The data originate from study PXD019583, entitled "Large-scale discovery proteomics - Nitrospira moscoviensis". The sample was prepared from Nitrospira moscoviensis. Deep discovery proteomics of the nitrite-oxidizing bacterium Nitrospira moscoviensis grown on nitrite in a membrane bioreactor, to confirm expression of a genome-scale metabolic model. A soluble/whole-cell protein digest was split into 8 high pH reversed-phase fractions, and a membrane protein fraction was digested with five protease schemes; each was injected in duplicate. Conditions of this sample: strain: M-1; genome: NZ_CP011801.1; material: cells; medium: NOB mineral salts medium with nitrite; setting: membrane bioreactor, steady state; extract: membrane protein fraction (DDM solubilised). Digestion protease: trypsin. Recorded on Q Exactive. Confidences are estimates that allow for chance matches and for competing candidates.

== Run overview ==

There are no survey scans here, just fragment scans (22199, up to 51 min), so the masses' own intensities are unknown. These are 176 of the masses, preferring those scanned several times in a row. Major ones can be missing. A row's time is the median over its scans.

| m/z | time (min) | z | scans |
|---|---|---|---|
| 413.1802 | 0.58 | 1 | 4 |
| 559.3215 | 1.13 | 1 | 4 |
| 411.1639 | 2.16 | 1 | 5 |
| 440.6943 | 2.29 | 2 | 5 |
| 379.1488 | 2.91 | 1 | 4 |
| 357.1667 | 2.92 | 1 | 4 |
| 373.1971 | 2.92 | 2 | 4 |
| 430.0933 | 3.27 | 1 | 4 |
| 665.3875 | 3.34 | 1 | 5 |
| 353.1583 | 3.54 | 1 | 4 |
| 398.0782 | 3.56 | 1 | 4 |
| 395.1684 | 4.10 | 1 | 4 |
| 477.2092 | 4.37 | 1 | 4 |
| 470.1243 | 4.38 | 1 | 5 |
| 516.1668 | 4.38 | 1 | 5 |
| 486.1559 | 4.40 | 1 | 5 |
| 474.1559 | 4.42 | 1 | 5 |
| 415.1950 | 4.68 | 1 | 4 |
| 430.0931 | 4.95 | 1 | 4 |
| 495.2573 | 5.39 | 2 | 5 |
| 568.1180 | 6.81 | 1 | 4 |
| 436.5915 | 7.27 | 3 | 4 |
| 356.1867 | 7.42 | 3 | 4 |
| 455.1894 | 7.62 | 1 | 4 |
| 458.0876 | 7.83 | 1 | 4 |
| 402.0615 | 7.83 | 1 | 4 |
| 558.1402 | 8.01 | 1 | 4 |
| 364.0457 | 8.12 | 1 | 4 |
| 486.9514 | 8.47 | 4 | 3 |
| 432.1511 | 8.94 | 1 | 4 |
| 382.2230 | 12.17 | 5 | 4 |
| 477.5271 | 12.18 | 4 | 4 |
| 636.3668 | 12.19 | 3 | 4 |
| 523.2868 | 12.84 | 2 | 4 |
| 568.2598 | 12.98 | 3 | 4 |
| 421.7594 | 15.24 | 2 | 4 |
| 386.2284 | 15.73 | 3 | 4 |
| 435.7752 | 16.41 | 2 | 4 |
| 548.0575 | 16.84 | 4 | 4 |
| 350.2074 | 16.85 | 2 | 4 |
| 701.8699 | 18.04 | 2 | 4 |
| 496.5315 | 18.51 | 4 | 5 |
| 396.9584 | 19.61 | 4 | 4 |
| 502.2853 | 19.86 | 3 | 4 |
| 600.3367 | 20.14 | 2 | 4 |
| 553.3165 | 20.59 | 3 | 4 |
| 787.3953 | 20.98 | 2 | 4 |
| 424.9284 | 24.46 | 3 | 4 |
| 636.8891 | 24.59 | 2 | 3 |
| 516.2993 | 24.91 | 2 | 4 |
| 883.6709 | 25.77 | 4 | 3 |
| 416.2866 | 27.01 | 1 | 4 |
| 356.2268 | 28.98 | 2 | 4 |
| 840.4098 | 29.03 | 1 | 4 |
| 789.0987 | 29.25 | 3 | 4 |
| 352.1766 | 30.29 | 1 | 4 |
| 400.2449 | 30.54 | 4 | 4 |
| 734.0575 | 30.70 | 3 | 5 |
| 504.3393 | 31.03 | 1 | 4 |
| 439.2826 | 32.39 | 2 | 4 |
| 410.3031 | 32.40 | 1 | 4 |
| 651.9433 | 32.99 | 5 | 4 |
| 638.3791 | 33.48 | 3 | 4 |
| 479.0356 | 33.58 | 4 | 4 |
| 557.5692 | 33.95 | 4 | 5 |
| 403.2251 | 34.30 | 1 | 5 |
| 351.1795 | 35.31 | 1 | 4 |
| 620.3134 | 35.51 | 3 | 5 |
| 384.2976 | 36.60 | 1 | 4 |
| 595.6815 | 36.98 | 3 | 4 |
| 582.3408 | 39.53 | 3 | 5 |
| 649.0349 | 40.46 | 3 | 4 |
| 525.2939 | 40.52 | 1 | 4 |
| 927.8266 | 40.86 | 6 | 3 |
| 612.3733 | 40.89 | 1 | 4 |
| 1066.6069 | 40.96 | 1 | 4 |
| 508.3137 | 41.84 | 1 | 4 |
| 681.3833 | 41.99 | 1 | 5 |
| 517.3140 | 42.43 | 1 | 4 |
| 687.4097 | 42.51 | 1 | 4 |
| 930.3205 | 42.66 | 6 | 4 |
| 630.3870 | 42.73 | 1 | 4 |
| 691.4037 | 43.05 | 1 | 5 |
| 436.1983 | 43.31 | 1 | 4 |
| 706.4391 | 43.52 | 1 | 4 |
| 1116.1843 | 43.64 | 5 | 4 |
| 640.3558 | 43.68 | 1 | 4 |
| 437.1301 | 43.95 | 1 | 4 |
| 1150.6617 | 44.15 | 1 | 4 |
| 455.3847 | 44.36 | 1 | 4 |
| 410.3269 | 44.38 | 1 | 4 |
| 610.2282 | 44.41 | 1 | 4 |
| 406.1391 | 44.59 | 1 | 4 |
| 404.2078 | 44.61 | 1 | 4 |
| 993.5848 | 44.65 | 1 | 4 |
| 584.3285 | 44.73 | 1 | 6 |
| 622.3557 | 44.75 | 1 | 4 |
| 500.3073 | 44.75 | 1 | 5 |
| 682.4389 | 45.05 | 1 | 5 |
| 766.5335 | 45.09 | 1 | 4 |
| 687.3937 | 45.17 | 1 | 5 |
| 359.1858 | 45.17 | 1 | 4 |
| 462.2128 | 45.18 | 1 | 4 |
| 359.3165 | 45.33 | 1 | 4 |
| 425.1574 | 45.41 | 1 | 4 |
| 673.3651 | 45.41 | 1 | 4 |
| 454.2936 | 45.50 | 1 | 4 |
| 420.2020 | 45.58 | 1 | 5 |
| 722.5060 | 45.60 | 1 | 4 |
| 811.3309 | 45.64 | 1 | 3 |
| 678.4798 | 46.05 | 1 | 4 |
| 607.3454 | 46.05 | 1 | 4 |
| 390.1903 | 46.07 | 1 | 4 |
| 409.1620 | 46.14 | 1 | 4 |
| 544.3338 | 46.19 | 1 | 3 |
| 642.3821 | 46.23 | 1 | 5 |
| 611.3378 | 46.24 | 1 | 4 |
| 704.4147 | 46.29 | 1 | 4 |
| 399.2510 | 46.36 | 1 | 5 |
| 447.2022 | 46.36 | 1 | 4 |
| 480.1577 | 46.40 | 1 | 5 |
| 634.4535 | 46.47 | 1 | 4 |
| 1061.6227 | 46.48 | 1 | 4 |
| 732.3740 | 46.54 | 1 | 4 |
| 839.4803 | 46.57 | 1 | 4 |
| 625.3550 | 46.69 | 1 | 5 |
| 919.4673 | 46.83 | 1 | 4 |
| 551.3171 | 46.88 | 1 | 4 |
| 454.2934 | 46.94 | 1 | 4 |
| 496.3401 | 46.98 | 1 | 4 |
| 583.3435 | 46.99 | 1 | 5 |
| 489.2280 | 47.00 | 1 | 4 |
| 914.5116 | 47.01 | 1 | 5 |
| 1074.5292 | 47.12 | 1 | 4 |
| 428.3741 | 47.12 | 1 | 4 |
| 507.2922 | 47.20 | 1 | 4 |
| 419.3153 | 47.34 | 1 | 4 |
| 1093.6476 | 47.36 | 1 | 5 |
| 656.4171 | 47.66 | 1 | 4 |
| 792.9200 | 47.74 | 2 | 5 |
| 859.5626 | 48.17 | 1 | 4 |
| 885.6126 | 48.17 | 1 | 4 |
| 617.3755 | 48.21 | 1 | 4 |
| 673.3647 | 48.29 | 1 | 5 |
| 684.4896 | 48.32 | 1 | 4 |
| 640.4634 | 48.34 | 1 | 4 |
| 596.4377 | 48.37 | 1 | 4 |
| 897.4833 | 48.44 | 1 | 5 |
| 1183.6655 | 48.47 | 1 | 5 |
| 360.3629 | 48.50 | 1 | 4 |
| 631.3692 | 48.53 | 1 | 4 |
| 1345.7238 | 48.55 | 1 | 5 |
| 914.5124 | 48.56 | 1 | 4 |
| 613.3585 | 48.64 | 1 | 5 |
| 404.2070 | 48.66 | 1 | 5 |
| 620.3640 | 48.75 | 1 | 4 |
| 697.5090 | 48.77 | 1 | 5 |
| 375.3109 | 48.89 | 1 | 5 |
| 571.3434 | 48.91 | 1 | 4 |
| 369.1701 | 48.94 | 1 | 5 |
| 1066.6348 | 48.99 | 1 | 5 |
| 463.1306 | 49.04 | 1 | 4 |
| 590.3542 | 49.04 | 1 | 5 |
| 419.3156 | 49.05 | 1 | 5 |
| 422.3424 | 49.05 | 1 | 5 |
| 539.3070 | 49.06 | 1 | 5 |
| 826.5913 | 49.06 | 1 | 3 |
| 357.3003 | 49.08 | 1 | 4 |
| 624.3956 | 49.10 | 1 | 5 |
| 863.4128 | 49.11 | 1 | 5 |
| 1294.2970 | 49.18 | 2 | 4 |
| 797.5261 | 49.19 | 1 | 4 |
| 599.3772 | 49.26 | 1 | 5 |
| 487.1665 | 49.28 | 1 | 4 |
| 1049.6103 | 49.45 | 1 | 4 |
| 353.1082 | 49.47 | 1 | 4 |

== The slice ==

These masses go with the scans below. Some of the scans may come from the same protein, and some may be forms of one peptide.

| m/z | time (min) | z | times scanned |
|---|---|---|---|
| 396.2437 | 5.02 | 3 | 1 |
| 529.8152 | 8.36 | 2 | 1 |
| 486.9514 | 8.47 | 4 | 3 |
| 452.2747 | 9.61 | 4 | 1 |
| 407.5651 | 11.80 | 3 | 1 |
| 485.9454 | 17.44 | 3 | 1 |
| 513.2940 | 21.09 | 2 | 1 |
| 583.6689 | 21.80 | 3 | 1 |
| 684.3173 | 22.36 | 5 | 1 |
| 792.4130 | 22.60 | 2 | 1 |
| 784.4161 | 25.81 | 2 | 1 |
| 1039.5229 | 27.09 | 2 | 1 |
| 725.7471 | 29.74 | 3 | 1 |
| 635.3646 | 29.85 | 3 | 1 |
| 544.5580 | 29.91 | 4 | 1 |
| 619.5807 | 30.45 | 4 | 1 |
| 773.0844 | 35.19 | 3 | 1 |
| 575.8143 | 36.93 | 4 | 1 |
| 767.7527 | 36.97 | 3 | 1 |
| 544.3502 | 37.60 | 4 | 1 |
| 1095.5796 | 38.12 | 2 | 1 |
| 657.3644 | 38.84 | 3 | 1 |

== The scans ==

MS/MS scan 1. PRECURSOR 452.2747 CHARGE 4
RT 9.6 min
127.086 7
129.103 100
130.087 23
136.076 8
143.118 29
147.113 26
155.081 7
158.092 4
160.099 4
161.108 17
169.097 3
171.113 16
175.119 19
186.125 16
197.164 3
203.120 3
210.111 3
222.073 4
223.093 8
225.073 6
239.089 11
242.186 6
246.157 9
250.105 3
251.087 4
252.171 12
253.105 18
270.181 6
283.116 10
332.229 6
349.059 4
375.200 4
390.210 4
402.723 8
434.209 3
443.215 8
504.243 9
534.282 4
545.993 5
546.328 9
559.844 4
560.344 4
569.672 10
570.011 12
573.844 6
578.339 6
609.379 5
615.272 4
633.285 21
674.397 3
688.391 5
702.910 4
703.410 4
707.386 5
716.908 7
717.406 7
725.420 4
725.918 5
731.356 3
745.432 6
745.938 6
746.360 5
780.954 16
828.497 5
Best match: VAVAREPVRPAVTQGKK (prob. 85%)
Ion assignments: 129.10 [y1-H2O], 143.12 [a2], 147.11 [y1], 130.09 [y1-NH3], 171.11 [b2], 252.17 [b3-H2O], 570.01 [y16^3 isotope], 569.67 [y16^3], 546.33 [y15^3 isotope], 242.19 [a3], 573.84 [b11^2], 332.23 [y3], 270.18 [b3], 545.99 [y15^3], 828.50 [y8]

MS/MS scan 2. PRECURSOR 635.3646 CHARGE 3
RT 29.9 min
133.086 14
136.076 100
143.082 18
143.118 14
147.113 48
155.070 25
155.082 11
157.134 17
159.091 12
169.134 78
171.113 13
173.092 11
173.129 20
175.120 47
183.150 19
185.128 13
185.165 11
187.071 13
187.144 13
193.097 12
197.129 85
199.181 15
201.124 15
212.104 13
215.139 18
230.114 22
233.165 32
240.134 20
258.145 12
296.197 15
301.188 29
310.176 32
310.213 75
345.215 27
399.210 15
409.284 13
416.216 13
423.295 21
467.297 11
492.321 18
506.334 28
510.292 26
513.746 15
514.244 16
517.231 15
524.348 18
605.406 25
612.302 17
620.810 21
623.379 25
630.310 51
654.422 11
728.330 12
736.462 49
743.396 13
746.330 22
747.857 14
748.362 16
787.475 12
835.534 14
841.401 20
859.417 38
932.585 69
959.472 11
Best match: TQKEGDSIIPVIITVYK (prob. 99%)
Ion assignments: 136.08 [imm(Y)], 310.21 [IPV internal], 932.59 [y8], 736.46 [y6], 147.11 [y1], 859.42 [b8], 310.18 [y2], 510.29 [y4], 623.38 [y5], 230.11 [b2], 746.33 [b7], 423.30 [IIPV internal], 841.40 [b8-H2O], 524.35 [PVIIT internal], 835.53 [y7], 212.10 [b2-H2O]

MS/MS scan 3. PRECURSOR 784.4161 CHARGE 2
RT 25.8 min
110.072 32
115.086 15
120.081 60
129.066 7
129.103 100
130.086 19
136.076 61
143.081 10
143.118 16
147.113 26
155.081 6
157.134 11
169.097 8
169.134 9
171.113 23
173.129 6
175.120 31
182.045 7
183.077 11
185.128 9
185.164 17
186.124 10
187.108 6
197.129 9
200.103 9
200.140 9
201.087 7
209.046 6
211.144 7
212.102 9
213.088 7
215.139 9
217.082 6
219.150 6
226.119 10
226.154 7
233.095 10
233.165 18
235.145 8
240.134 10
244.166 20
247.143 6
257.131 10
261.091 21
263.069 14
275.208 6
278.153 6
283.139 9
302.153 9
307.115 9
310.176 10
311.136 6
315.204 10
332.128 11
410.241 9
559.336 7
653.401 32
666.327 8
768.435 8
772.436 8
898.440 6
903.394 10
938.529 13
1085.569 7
Best match: AVMEAQGLDPAGLAPK (prob. 99%)
Ion assignments: 129.10 [y1-H2O], 653.40 [y7], 147.11 [y1], 171.11 [b2], 244.17 [y2], 130.09 [y1-NH3], 143.12 [a2], 938.53 [y10], 315.20 [y3], 302.15 [b3], 768.44 [y8], 226.15 [y2-H2O]

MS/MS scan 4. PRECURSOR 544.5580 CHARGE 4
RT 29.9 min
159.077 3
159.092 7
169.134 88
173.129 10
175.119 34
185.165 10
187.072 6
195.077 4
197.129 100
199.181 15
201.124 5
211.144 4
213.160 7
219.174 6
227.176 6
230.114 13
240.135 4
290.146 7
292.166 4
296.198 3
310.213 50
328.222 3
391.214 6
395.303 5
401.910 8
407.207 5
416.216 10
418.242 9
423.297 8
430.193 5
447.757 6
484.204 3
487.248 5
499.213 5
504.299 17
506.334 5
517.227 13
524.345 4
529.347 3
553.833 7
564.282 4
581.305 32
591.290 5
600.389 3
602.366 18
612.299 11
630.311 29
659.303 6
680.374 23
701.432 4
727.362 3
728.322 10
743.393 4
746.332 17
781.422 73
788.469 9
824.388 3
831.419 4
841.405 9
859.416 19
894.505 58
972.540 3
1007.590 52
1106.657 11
Relative to scan 2, the neutral mass is about 271.13 Da heavier. Recurring here: that scan's b2, b7 and b8. Shifted by that mass: scan 2's y1 to 418.24 (y3 here), y2 to 581.31 (y4 here), y4 to 781.42 (y6 here), y5 to 894.51 (y7 here), y6 to 1007.59 (y8 here).
Best match: TQKEGDSIIPVIITVYKDR (prob. 99%)
Ion assignments: 197.13 [PV internal], 169.13 [PV-CO internal], 781.42 [y6], 894.51 [y7], 1007.59 [y8], 310.21 [IPV internal], 175.12 [y1], 581.31 [y4], 680.37 [y5], 859.42 [b8], 504.30 [y8^2], 746.33 [b7], 199.18 [II-CO internal], 230.11 [b2], 1106.66 [y9], 728.32 [b7-H2O], 173.13 [SI-CO internal], 185.17 [VI-CO internal], 418.24 [y3], 841.41 [b8-H2O], 423.30 [IIPV internal], 401.91 [y10^3], 290.15 [y2], 553.83 [y9^2], 213.16 [VI internal], 659.30 [b6], 447.76 [y7^2], 187.07 [EG internal], 227.18 [II internal], 391.21 [y6^2], 201.12 [SI internal], 430.19 [KEGD internal], 487.25 [b4], 564.28 [y4-NH3], 831.42 [a8], 524.35 [PVIIT internal], 211.14 [IP internal], 292.17 [YK internal], 328.22 [IIT internal], 159.08 [EG-CO internal]

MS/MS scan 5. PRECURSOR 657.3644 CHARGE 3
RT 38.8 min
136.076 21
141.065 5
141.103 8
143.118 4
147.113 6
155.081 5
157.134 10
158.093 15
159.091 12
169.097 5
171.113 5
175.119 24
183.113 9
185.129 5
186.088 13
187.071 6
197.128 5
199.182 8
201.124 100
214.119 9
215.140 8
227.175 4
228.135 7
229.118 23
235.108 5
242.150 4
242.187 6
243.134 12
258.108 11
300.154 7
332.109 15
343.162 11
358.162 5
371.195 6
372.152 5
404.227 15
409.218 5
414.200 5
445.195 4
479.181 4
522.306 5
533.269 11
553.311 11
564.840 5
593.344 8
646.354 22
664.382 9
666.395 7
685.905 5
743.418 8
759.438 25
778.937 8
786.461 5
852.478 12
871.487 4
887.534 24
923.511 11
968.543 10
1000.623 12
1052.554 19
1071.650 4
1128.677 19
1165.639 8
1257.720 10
Best match: DLNAADLEGAIKIIEGTAR (prob. 90%)
Ion assignments: 201.12 [a2], 759.44 [y7], 887.53 [y8], 175.12 [y1], 229.12 [b2], 646.35 [y6], 1128.68 [y11], 158.09 [y1-NH3], 404.23 [y4], 186.09 [NA internal], 1000.62 [y9], 243.13 [LE internal], 533.27 [y5], 258.11 [AAD internal], 343.16 [b3], 1257.72 [y12], 157.13 [AI-CO internal], 199.18 [II-CO internal], 215.14 [LE-CO internal], 778.94 [y15^2], 743.42 [y14^2], 228.14 [LN internal], 300.15 [ADL internal], 371.20 [AADL internal], 242.19 [IK internal], 187.07 [AD internal], 185.13 [AI internal], 414.20 [b4], 564.84 [y11^2], 358.16 [DLE internal], 685.91 [y13^2], 372.15 [NAAD internal], 242.15 [GAI internal], 1071.65 [y10], 227.18 [II internal]

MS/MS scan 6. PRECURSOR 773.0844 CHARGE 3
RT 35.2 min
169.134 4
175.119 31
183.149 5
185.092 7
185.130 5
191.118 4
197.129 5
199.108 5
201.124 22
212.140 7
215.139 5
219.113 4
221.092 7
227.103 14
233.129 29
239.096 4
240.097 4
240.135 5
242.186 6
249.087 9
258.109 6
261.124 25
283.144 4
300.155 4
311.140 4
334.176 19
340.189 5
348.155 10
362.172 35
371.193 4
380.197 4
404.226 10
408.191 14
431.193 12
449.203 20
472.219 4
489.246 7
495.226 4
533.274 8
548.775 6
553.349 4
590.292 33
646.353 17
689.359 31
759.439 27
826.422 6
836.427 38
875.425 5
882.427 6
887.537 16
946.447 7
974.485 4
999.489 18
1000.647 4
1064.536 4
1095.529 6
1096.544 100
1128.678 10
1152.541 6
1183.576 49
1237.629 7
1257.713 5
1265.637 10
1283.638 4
Best match: KM(ox)ADLNAADLEGAIKIIEGTAR picked at isotope +1 (prob. 90%)
Ion assignments: 175.12 [y1], 759.44 [y7], 646.35 [y6], 887.54 [y8], 1128.68 [y11], 404.23 [y4], 533.27 [y5], 946.45 [b9], 212.14 [b2-CH4SO], 1257.71 [y12]

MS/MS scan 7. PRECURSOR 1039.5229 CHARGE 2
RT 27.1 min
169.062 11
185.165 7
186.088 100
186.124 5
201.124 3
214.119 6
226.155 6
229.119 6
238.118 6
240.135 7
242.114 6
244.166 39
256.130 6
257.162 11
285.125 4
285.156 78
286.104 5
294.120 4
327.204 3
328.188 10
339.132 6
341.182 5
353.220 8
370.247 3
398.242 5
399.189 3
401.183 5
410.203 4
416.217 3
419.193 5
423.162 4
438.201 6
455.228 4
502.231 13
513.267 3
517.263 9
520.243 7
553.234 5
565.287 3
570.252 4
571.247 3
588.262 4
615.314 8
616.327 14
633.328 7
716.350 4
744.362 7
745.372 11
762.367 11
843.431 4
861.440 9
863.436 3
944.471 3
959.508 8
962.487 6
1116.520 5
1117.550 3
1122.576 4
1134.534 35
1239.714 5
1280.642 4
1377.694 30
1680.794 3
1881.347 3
Best match: ANVIDSTPGTYTIEVTGDPK (prob. 99%)
Ion assignments: 186.09 [b2], 285.16 [b3], 244.17 [y2], 1377.69 [y13], 616.33 [y6], 745.37 [y7], 257.16 [a3], 169.06 [b2-NH3], 328.19 [VID internal], 517.26 [y5], 959.51 [y9], 633.33 [PGTYTI internal], 520.24 [PGTYT internal], 229.12 [ID internal], 214.12 [NV internal], 238.12 [TPG-H2O internal], 256.13 [TPG internal], 226.16 [y2-H2O], 419.19 [PGTY internal], 341.18 [y3-H2O], 398.24 [b4], 186.12 [NV-CO internal], 1280.64 [y12], 1122.58 [y10], 416.22 [y4], 399.19 [y4-NH3], 327.20 [NVI internal], 1680.79 [y16], 513.27 [b5], 201.12 [VT internal], 370.25 [a4]

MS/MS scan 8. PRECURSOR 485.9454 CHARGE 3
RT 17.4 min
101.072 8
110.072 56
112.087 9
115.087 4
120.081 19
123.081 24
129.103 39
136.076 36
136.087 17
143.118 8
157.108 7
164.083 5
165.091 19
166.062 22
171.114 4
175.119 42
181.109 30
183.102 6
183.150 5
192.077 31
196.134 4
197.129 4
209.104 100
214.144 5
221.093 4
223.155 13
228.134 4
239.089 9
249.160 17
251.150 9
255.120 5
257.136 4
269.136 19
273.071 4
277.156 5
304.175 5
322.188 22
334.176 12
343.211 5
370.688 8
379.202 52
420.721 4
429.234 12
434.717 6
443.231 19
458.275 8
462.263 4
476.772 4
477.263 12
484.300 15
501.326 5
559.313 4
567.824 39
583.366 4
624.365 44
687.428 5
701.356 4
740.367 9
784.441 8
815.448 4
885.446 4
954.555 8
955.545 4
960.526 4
Best match: AHLYGLNSVGLRR (prob. 90%)
Ion assignments: 209.10 [b2], 110.07 [imm(H)], 624.37 [y11^2], 175.12 [y1], 567.82 [y10^2], 136.08 [imm(Y)], 181.11 [a2], 322.19 [b3], 249.16 [LY-CO internal], 484.30 [y4-NH3], 223.16 [HL-CO internal], 334.18 [LYG internal], 251.15 [HL internal], 112.09 [imm(R-NH3)], 784.44 [y7-NH3], 143.12 [GL-CO internal], 954.56 [y9-NH3], 157.11 [y1-H2O], 304.18 [b3-H2O], 277.16 [LY internal], 501.33 [y4], 214.14 [y3-NH3^2], 687.43 [y6], 221.09 [YG internal], 462.26 [y12^3], 583.37 [y5-NH3], 228.13 [LN internal], 171.11 [GL internal], 559.31 [y10-NH3^2]

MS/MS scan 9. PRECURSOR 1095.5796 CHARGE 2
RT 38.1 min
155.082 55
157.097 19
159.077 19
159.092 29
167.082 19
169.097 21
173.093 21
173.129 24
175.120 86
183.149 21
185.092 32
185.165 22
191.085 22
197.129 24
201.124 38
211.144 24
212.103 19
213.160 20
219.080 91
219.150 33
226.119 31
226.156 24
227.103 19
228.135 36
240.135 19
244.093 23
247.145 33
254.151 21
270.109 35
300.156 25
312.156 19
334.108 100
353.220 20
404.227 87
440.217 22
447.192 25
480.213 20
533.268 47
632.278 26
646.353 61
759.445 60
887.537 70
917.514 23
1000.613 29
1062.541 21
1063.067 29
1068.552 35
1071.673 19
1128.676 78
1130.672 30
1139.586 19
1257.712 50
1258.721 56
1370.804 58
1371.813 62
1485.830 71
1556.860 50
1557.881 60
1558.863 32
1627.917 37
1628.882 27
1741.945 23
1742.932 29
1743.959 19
Best match: M(ox)ADLNAADLEGAIKIIEGTAR picked at isotope +2 (prob. 99%)
Ion assignments: 334.11 [b3], 219.08 [b2], 404.23 [y4], 175.12 [y1], 1128.68 [y11], 1485.83 [y14], 887.54 [y8], 1371.81 [y13 isotope], 646.35 [y6], 759.45 [y7], 1370.80 [y13], 1258.72 [y12 isotope], 155.08 [b2-CH4SO], 1556.86 [y15], 1257.71 [y12], 533.27 [y5], 1627.92 [y16], 228.14 [LN internal], 270.11 [b3-CH4SO], 1000.61 [y9], 632.28 [b6], 447.19 [b4], 300.16 [ADL internal], 1741.95 [y17], 191.09 [a2], 173.09 [TA internal], 159.08 [GT internal]

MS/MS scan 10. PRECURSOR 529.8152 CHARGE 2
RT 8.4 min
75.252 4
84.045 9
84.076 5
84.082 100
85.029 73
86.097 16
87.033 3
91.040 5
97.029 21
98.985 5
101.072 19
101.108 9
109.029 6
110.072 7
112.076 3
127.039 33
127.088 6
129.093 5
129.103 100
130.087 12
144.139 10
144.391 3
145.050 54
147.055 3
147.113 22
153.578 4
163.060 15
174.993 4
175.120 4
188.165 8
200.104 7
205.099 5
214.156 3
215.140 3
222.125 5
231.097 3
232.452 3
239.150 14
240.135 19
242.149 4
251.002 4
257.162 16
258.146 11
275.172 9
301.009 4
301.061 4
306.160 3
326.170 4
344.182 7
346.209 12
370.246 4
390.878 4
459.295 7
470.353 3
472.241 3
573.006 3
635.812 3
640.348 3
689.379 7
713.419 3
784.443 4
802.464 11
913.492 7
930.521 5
Best match: KQLTEIAQK (prob. 99%)
Ion assignments: 129.10 [y1-H2O], 84.08 [imm(K-NH3)], 147.11 [y1], 240.14 [b2-NH3], 101.07 [imm(Q)], 86.10 [imm(L/I)], 257.16 [b2], 239.15 [b2-H2O], 346.21 [y3], 130.09 [y1-NH3], 802.46 [y7], 258.15 [y2-NH3], 101.11 [a1], 84.05 [imm(E-H2O)], 275.17 [y2], 689.38 [y6], 459.30 [y4], 344.18 [LTE internal], 913.49 [y8-NH3], 930.52 [y8], 370.25 [b3], 784.44 [b7], 326.17 [LTE-H2O internal], 713.42 [b6], 472.24 [QLTE internal]

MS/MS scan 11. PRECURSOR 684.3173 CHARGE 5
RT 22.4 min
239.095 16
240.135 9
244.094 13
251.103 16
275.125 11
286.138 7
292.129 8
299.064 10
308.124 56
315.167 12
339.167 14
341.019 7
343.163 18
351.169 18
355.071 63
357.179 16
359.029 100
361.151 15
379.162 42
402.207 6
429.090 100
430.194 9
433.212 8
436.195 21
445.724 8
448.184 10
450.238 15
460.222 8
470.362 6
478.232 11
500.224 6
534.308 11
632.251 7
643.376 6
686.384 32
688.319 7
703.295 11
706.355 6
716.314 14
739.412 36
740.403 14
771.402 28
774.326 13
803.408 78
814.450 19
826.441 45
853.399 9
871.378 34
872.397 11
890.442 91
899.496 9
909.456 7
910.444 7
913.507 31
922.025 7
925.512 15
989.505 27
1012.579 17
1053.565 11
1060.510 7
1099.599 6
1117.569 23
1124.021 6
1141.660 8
Best match: TKHQLDEEASFDRFLQGDETAGAPAASDHHH (prob. 90%)
Ion assignments: 871.38 [y8], 436.20 [y8^2], 774.33 [y7], 275.13 [y2-H2O], 703.30 [y6], 478.23 [b4-NH3], 430.19 [y3], 632.25 [y5], 909.46 [b15^2], 500.22 [y10^2], 1124.02 [b19^2], 706.36 [b6-NH3]
Likely also present: SYGAVSPGDLVM(ox)R/2 at m/z 684.34, with 251.10 [b2], 308.12 [b3], 379.16 [b4], 534.31 [y4], 803.41 [y7], 890.44 [y8], 989.51 [y9], 1117.57 [y11]

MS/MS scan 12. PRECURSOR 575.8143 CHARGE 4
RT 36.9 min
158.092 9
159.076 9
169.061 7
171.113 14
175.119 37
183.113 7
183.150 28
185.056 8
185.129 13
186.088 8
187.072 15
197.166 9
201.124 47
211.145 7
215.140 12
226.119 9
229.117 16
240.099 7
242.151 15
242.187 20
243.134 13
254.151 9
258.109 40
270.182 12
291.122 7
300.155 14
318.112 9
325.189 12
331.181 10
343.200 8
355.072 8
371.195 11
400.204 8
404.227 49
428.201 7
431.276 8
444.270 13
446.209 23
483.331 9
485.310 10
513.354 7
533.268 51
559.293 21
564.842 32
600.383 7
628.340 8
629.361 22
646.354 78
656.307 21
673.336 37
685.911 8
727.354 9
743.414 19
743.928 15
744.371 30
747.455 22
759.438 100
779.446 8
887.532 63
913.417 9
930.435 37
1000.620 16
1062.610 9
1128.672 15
Compared with scan 5, the neutral mass is about 330.16 Da heavier. Shared peaks include scan 5's y6, y7, y8, y9, y11, y11^2, y13^2 and y14^2. Shifted by that mass: that scan's b4 to 744.37 (b7 here).
Best match: KMADLNAADLEGAIKIIEGTAR (prob. 99%)
Ion assignments: 759.44 [y7], 646.35 [y6], 887.53 [y8], 533.27 [y5], 404.23 [y4], 201.12 [DL-CO internal], 258.11 [AAD internal], 673.34 [b6], 175.12 [y1], 930.44 [b9], 564.84 [y11^2], 744.37 [b7], 446.21 [b4], 629.36 [y12^2], 559.29 [b5], 656.31 [b6-NH3], 242.19 [IK internal], 743.41 [y14^2], 1000.62 [y9], 229.12 [DL internal], 1128.67 [y11], 187.07 [AD internal], 242.15 [GAI internal], 300.16 [ADL internal], 243.13 [LE internal], 444.27 [y8^2], 185.13 [AI internal], 215.14 [LE-CO internal], 371.20 [AADL internal], 331.18 [b3], 318.11 [MAD internal], 159.08 [GT internal], 913.42 [b9-NH3], 158.09 [y1-NH3], 685.91 [y13^2], 186.09 [NA internal], 628.34 [y6-H2O], 428.20 [b4-H2O]

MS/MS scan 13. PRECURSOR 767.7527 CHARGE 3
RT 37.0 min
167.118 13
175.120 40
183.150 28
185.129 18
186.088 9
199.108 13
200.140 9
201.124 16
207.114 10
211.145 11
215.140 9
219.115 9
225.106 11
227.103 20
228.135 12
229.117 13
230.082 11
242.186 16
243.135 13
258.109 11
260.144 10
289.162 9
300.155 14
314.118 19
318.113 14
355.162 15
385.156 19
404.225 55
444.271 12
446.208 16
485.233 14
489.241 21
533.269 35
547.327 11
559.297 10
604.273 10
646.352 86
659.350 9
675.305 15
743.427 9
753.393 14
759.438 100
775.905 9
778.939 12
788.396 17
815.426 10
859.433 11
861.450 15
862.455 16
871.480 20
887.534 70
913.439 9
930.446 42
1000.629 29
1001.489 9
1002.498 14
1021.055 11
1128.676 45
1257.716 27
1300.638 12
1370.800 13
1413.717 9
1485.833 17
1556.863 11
Best match: KMADLNAADLEGAIKIIEGTAR picked at isotope +1 (prob. 99%)
Ion assignments: 759.44 [y7], 646.35 [y6], 887.53 [y8], 404.23 [y4], 1128.68 [y11], 930.45 [b9], 175.12 [y1], 533.27 [y5], 1000.63 [y9], 1257.72 [y12], 871.48 [y17^2], 185.13 [AI internal], 1485.83 [y14], 201.12 [DL-CO internal], 242.19 [IK internal], 446.21 [b4], 300.16 [ADL internal], 318.11 [MAD internal], 229.12 [DL internal], 243.14 [LE internal], 1370.80 [y13], 1300.64 [b13], 444.27 [y8^2], 228.14 [LN internal], 778.94 [y15^2], 1021.06 [y20^2], 1556.86 [y15], 258.11 [AAD internal], 559.30 [b5], 260.14 [b2], 743.43 [y14^2], 200.14 [LN-CO internal], 186.09 [NA internal], 1413.72 [b14], 215.14 [LE-CO internal]

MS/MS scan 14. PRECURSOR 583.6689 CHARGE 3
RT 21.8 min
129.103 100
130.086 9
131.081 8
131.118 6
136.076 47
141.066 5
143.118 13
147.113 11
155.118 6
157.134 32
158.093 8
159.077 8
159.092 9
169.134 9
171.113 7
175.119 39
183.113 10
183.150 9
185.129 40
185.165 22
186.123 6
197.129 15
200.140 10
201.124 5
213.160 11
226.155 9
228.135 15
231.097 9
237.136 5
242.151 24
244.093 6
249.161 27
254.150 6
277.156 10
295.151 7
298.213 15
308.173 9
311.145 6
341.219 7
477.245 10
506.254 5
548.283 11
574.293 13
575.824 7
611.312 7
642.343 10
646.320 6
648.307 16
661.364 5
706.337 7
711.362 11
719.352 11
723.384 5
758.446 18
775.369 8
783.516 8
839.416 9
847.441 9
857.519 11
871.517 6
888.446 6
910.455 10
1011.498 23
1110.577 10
Best match: LALVLQVTAQHQEAAR picked at isotope +1 (prob. 99%)
Ion assignments: 185.13 [b2], 175.12 [y1], 157.13 [a2], 1011.50 [y9], 298.21 [b3], 574.29 [y5], 711.36 [y6], 910.46 [y8], 1110.58 [y10], 839.42 [y7], 158.09 [y1-NH3], 341.22 [VLQ internal], 611.31 [y11-NH3^2], 506.25 [y9^2]

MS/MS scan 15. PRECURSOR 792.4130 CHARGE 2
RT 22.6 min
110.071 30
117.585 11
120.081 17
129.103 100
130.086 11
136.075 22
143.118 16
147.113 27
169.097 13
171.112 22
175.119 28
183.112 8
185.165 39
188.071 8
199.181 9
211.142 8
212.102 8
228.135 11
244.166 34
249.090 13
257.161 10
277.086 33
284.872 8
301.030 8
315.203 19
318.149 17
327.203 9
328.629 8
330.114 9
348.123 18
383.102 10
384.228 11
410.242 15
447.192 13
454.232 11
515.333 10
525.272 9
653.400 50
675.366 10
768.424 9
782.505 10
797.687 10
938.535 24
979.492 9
Relative to scan 3, the neutral mass is about 15.99 Da heavier. Recurring here: that scan's b2, y1, y2, y3, y7, y8 and y10. Moved by the same mass: that scan's b3 to 318.15.
Best match: AVM(ox)EAQGLDPAGLAPK (prob. 99%)
Ion assignments: 129.10 [y1-H2O], 653.40 [y7], 244.17 [y2], 147.11 [y1], 938.54 [y10], 171.11 [b2], 315.20 [y3], 348.12 [M(ox)EA internal], 318.15 [b3], 143.12 [a2], 410.24 [PAGLA internal], 447.19 [b4], 130.09 [y1-NH3], 454.23 [b5-CH4SO], 768.42 [y8], 330.11 [M(ox)EA-H2O internal]

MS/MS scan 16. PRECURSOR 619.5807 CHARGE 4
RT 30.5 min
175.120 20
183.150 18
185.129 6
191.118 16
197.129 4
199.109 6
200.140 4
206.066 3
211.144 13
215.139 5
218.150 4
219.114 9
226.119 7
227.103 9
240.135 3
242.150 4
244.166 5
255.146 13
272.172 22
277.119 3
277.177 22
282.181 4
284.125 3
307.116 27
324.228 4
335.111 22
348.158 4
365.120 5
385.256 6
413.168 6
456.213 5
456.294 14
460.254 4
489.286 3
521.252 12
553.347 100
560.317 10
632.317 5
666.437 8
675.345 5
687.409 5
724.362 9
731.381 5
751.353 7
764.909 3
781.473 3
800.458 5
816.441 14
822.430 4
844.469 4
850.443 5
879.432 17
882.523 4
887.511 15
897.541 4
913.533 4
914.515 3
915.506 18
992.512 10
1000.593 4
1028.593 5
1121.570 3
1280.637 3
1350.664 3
Best match: AIVDRFNVIPAGTELGFDAAKDR (prob. 99%)
Ion assignments: 175.12 [y1], 915.51 [b8], 879.43 [y8], 887.51 [a8], 816.44 [b7], 992.51 [y9], 560.32 [y5], 724.36 [y14^2], 226.12 [PAG internal], 185.13 [b2], 731.38 [y20^3], 675.35 [y6], 456.21 [PAGTE internal], 1028.59 [b9], 1000.59 [a9], 282.18 [IPA internal], 489.29 [y4], 1121.57 [y10], 1350.66 [y13]

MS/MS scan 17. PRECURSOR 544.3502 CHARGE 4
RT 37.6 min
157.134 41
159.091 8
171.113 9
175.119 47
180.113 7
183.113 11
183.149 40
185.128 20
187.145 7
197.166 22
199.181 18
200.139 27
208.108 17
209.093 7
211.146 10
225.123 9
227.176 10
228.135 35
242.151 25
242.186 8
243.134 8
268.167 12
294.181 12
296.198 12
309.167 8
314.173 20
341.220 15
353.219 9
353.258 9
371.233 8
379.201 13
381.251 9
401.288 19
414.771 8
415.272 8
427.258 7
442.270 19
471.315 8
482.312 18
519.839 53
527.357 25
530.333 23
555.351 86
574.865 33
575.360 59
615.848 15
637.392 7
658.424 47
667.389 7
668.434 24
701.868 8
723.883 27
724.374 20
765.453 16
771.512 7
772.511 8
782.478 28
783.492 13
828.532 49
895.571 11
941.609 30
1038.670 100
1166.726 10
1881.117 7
Best match: KIEAIINLLQPLGIKELIR (prob. 99%)
Ion assignments: 1038.67 [y9], 555.35 [b5], 575.36 [y10-NH3^2], 519.84 [y9^2], 828.53 [y7], 175.12 [y1], 658.42 [y5], 157.13 [AI-CO internal], 183.15 [PL-CO internal], 228.14 [IN internal], 574.87 [y10-H2O^2], 941.61 [y8], 782.48 [b7], 200.14 [IN-CO internal], 242.15 [LQ internal], 527.36 [a5], 668.43 [b6], 530.33 [y4], 314.17 [IEA internal], 185.13 [AI internal], 401.29 [y3], 442.27 [b4], 199.18 [II-CO internal], 765.45 [b7-NH3], 341.22 [IIN internal], 268.17 [PLG internal], 895.57 [b8], 227.18 [II internal], 1166.73 [y10], 211.15 [PL internal], 353.22 [b3-H2O], 225.12 [IE-H2O internal], 381.25 [PLGI internal], 171.11 [LG internal], 243.13 [IE internal], 471.32 [y8^2], 242.19 [b2], 371.23 [b3], 414.77 [y7^2], 427.26 [IEAI internal], 771.51 [y6]

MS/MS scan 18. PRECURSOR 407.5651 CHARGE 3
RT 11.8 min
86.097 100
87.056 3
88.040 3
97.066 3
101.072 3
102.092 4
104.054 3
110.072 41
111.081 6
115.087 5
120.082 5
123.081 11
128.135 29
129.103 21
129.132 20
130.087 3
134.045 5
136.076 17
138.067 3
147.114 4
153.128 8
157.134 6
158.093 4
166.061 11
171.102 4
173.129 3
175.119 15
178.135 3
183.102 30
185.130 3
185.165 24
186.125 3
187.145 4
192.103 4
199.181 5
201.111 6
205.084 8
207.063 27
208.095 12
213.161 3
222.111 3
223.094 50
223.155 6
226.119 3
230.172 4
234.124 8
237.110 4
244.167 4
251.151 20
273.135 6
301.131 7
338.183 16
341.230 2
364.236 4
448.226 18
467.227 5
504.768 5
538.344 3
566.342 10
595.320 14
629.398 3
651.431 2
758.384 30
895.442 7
Best match: VILHYKEYR (prob. 99%)
Ion assignments: 86.10 [imm(L/I)], 110.07 [imm(H)], 758.38 [y5], 185.17 [a2], 251.15 [LH internal], 448.23 [y6^2], 136.08 [imm(Y)], 338.18 [y2], 175.12 [y1], 595.32 [y4], 895.44 [y6], 301.13 [HY internal], 273.14 [HY-CO internal], 223.16 [LH-CO internal], 504.77 [y7^2], 467.23 [y3], 364.24 [ILH internal], 158.09 [y1-NH3], 213.16 [b2]

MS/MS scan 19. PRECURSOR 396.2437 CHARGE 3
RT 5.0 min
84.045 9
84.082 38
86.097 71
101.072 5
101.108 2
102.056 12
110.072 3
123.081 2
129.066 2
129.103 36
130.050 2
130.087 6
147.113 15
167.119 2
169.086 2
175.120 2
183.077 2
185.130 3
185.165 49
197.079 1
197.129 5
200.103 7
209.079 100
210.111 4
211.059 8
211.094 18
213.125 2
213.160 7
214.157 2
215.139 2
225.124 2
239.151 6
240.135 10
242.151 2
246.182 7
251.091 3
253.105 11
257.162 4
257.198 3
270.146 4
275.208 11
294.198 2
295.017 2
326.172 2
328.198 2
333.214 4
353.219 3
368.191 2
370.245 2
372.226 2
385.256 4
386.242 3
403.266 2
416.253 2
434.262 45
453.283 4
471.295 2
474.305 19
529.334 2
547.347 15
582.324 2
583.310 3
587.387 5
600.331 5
Relative to scan 10, this peptide measures about 128.09 Da heavier. Recurring here: that scan's b2, b3 and y1. Moved by the same mass: scan 10's y2 to 403.27 (y3 here), y3 to 474.31 (y4 here), y4 to 587.39 (y5 here).
Best match: KQLTEIAQKK (prob. 99%)
Ion assignments: 86.10 [imm(L/I)], 84.08 [imm(K-NH3)], 129.10 [y1-H2O], 474.31 [y4], 147.11 [y1], 102.06 [imm(E)], 275.21 [y2], 240.14 [b2-NH3], 84.05 [imm(E-H2O)], 239.15 [b2-H2O], 130.09 [y1-NH3], 600.33 [b5], 587.39 [y5], 101.07 [imm(Q)], 453.28 [b4-H2O], 385.26 [y3-H2O], 257.16 [b2], 583.31 [b5-NH3], 386.24 [y3-NH3], 257.20 [y2-H2O], 353.22 [b3-NH3], 370.25 [b3], 471.30 [b4], 101.11 [a1], 403.27 [y3], 582.32 [b5-H2O], 328.20 [AQK internal], 294.20 [y5^2]

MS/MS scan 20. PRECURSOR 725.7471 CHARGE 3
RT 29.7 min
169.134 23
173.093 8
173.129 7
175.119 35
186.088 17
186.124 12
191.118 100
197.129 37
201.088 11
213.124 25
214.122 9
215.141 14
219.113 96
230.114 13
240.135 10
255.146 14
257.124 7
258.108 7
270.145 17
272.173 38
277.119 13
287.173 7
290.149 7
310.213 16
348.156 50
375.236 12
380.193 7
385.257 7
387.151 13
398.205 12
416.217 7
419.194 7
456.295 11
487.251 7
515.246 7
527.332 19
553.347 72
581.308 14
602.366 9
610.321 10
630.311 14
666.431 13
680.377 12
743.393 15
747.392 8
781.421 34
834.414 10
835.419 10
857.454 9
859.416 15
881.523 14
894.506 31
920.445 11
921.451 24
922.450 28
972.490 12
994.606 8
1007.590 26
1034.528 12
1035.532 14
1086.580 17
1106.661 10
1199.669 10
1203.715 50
Same neutral mass as scan 4, at another charge and at about the same time. The peaks in common include scan 4's y1, y2, y4, y5, y6, y7, y8 and y9.
Best match: TQKEGDSIIPVIITVYKDR (prob. 90%)
Ion assignments: 1203.72 [y10], 175.12 [y1], 781.42 [y6], 894.51 [y7], 1007.59 [y8], 310.21 [IPV internal], 859.42 [b8], 581.31 [y4], 230.11 [b2], 680.38 [y5], 972.49 [b9], 1106.66 [y9], 602.37 [y10^2], 487.25 [b4], 290.15 [y2]

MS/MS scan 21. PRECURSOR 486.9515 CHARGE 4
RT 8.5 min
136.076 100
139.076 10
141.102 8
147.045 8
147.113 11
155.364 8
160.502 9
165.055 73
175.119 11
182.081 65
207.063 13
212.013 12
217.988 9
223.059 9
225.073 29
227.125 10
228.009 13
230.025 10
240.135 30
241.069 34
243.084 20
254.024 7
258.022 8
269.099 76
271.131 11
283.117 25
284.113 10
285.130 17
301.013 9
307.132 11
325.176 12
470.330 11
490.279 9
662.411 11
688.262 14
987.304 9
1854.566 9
Best match: unassigned

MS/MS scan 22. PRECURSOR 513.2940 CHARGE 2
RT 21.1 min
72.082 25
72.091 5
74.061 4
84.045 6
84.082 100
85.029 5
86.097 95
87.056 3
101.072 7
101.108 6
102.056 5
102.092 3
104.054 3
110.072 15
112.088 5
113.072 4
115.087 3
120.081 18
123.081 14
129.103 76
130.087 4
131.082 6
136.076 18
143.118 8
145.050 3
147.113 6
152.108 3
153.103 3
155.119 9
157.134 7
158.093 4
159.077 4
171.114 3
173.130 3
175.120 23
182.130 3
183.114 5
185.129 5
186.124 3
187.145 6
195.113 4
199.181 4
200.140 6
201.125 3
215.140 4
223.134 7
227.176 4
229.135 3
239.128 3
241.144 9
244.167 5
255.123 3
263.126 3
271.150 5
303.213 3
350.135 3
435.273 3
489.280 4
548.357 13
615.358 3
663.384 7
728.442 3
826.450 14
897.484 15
Best match: KAYDLLFR (prob. 99%)
Ion assignments: 84.08 [imm(K-NH3)], 86.10 [imm(L/I)], 175.12 [y1], 120.08 [imm(F)], 136.08 [imm(Y)], 897.48 [y7], 826.45 [y6], 548.36 [y4], 663.38 [y5], 101.11 [a1], 200.14 [b2], 183.11 [b2-NH3], 112.09 [imm(R-NH3)], 158.09 [y1-NH3], 435.27 [y3], 350.14 [AYD internal], 182.13 [b2-H2O]

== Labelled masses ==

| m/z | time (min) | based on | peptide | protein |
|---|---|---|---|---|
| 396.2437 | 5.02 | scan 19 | KQLTEIAQKK | rplK |
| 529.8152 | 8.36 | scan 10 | KQLTEIAQK | rplK |
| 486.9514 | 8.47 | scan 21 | unassigned | - |
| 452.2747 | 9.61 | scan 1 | VAVAREPVRPAVTQGKK | ilvH |
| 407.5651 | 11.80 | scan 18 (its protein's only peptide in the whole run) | VILHYKEYR | 6-phosphogluconate dehydrogenase (A0A0K2GJS0) (rests on one peptide) |
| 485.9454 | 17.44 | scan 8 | AHLYGLNSVGLRR | lpxA |
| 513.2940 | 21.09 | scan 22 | KAYDLLFR | lpxA |
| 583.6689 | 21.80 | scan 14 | LALVLQVTAQHQEAAR picked at isotope +1 | Uncharacterized protein (A0A0K2G8E1) |
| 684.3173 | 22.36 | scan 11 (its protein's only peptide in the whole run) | TKHQLDEEASFDRFLQGDETAGAPAASDHHH | Putative Cytochrome c (A0A0K2G829) (rests on one peptide) |
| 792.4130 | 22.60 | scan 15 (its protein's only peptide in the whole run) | AVM(ox)EAQGLDPAGLAPK | HTH cro/C1-type domain-containing protein (A0A0K2GA19) (rests on one peptide) |
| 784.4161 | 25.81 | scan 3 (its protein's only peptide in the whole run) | AVMEAQGLDPAGLAPK | HTH cro/C1-type domain-containing protein (A0A0K2GA19) (rests on one peptide) |
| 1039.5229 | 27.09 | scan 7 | ANVIDSTPGTYTIEVTGDPK | ilvH |
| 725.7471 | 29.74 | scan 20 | TQKEGDSIIPVIITVYKDR | rplK |
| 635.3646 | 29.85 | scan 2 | TQKEGDSIIPVIITVYK | rplK |
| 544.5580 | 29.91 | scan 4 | TQKEGDSIIPVIITVYKDR | rplK |
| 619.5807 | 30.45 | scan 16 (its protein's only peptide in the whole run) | AIVDRFNVIPAGTELGFDAAKDR | glgC3 (rests on one peptide) |
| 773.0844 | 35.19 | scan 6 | KM(ox)ADLNAADLEGAIKIIEGTAR picked at isotope +1 | rplK |
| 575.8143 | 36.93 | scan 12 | KMADLNAADLEGAIKIIEGTAR | rplK |
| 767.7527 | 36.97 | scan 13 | KMADLNAADLEGAIKIIEGTAR picked at isotope +1 | rplK |
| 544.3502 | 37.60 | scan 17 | KIEAIINLLQPLGIKELIR | ilvH |
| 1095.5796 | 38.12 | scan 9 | M(ox)ADLNAADLEGAIKIIEGTAR picked at isotope +2 | rplK |
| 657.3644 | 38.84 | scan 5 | DLNAADLEGAIKIIEGTAR | rplK |

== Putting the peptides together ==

- Scans 1, 7 and 17: 3 peptides of Acetolactate synthase small subunit (ilvH, A0A0K2G8V2). These scans cover residues 110-148 and 152-168 of its 172 residues.
- Scans 2, 4, 5, 6, 9, 10, 12, 13, 19 and 20: 7 peptides of Large ribosomal subunit protein uL11 (rplK, A0A0K2G9T3). These scans cover residues 46-64 and 103-133 of its 141 residues.
- Scans 8 and 22: 2 peptides of Acyl-[acyl-carrier-protein]--UDP-N-acetylglucosamine O-acyltransferase (lpxA, A0A0K2GG54). These scans cover residues 188-200 and 213-220 of its 270 residues.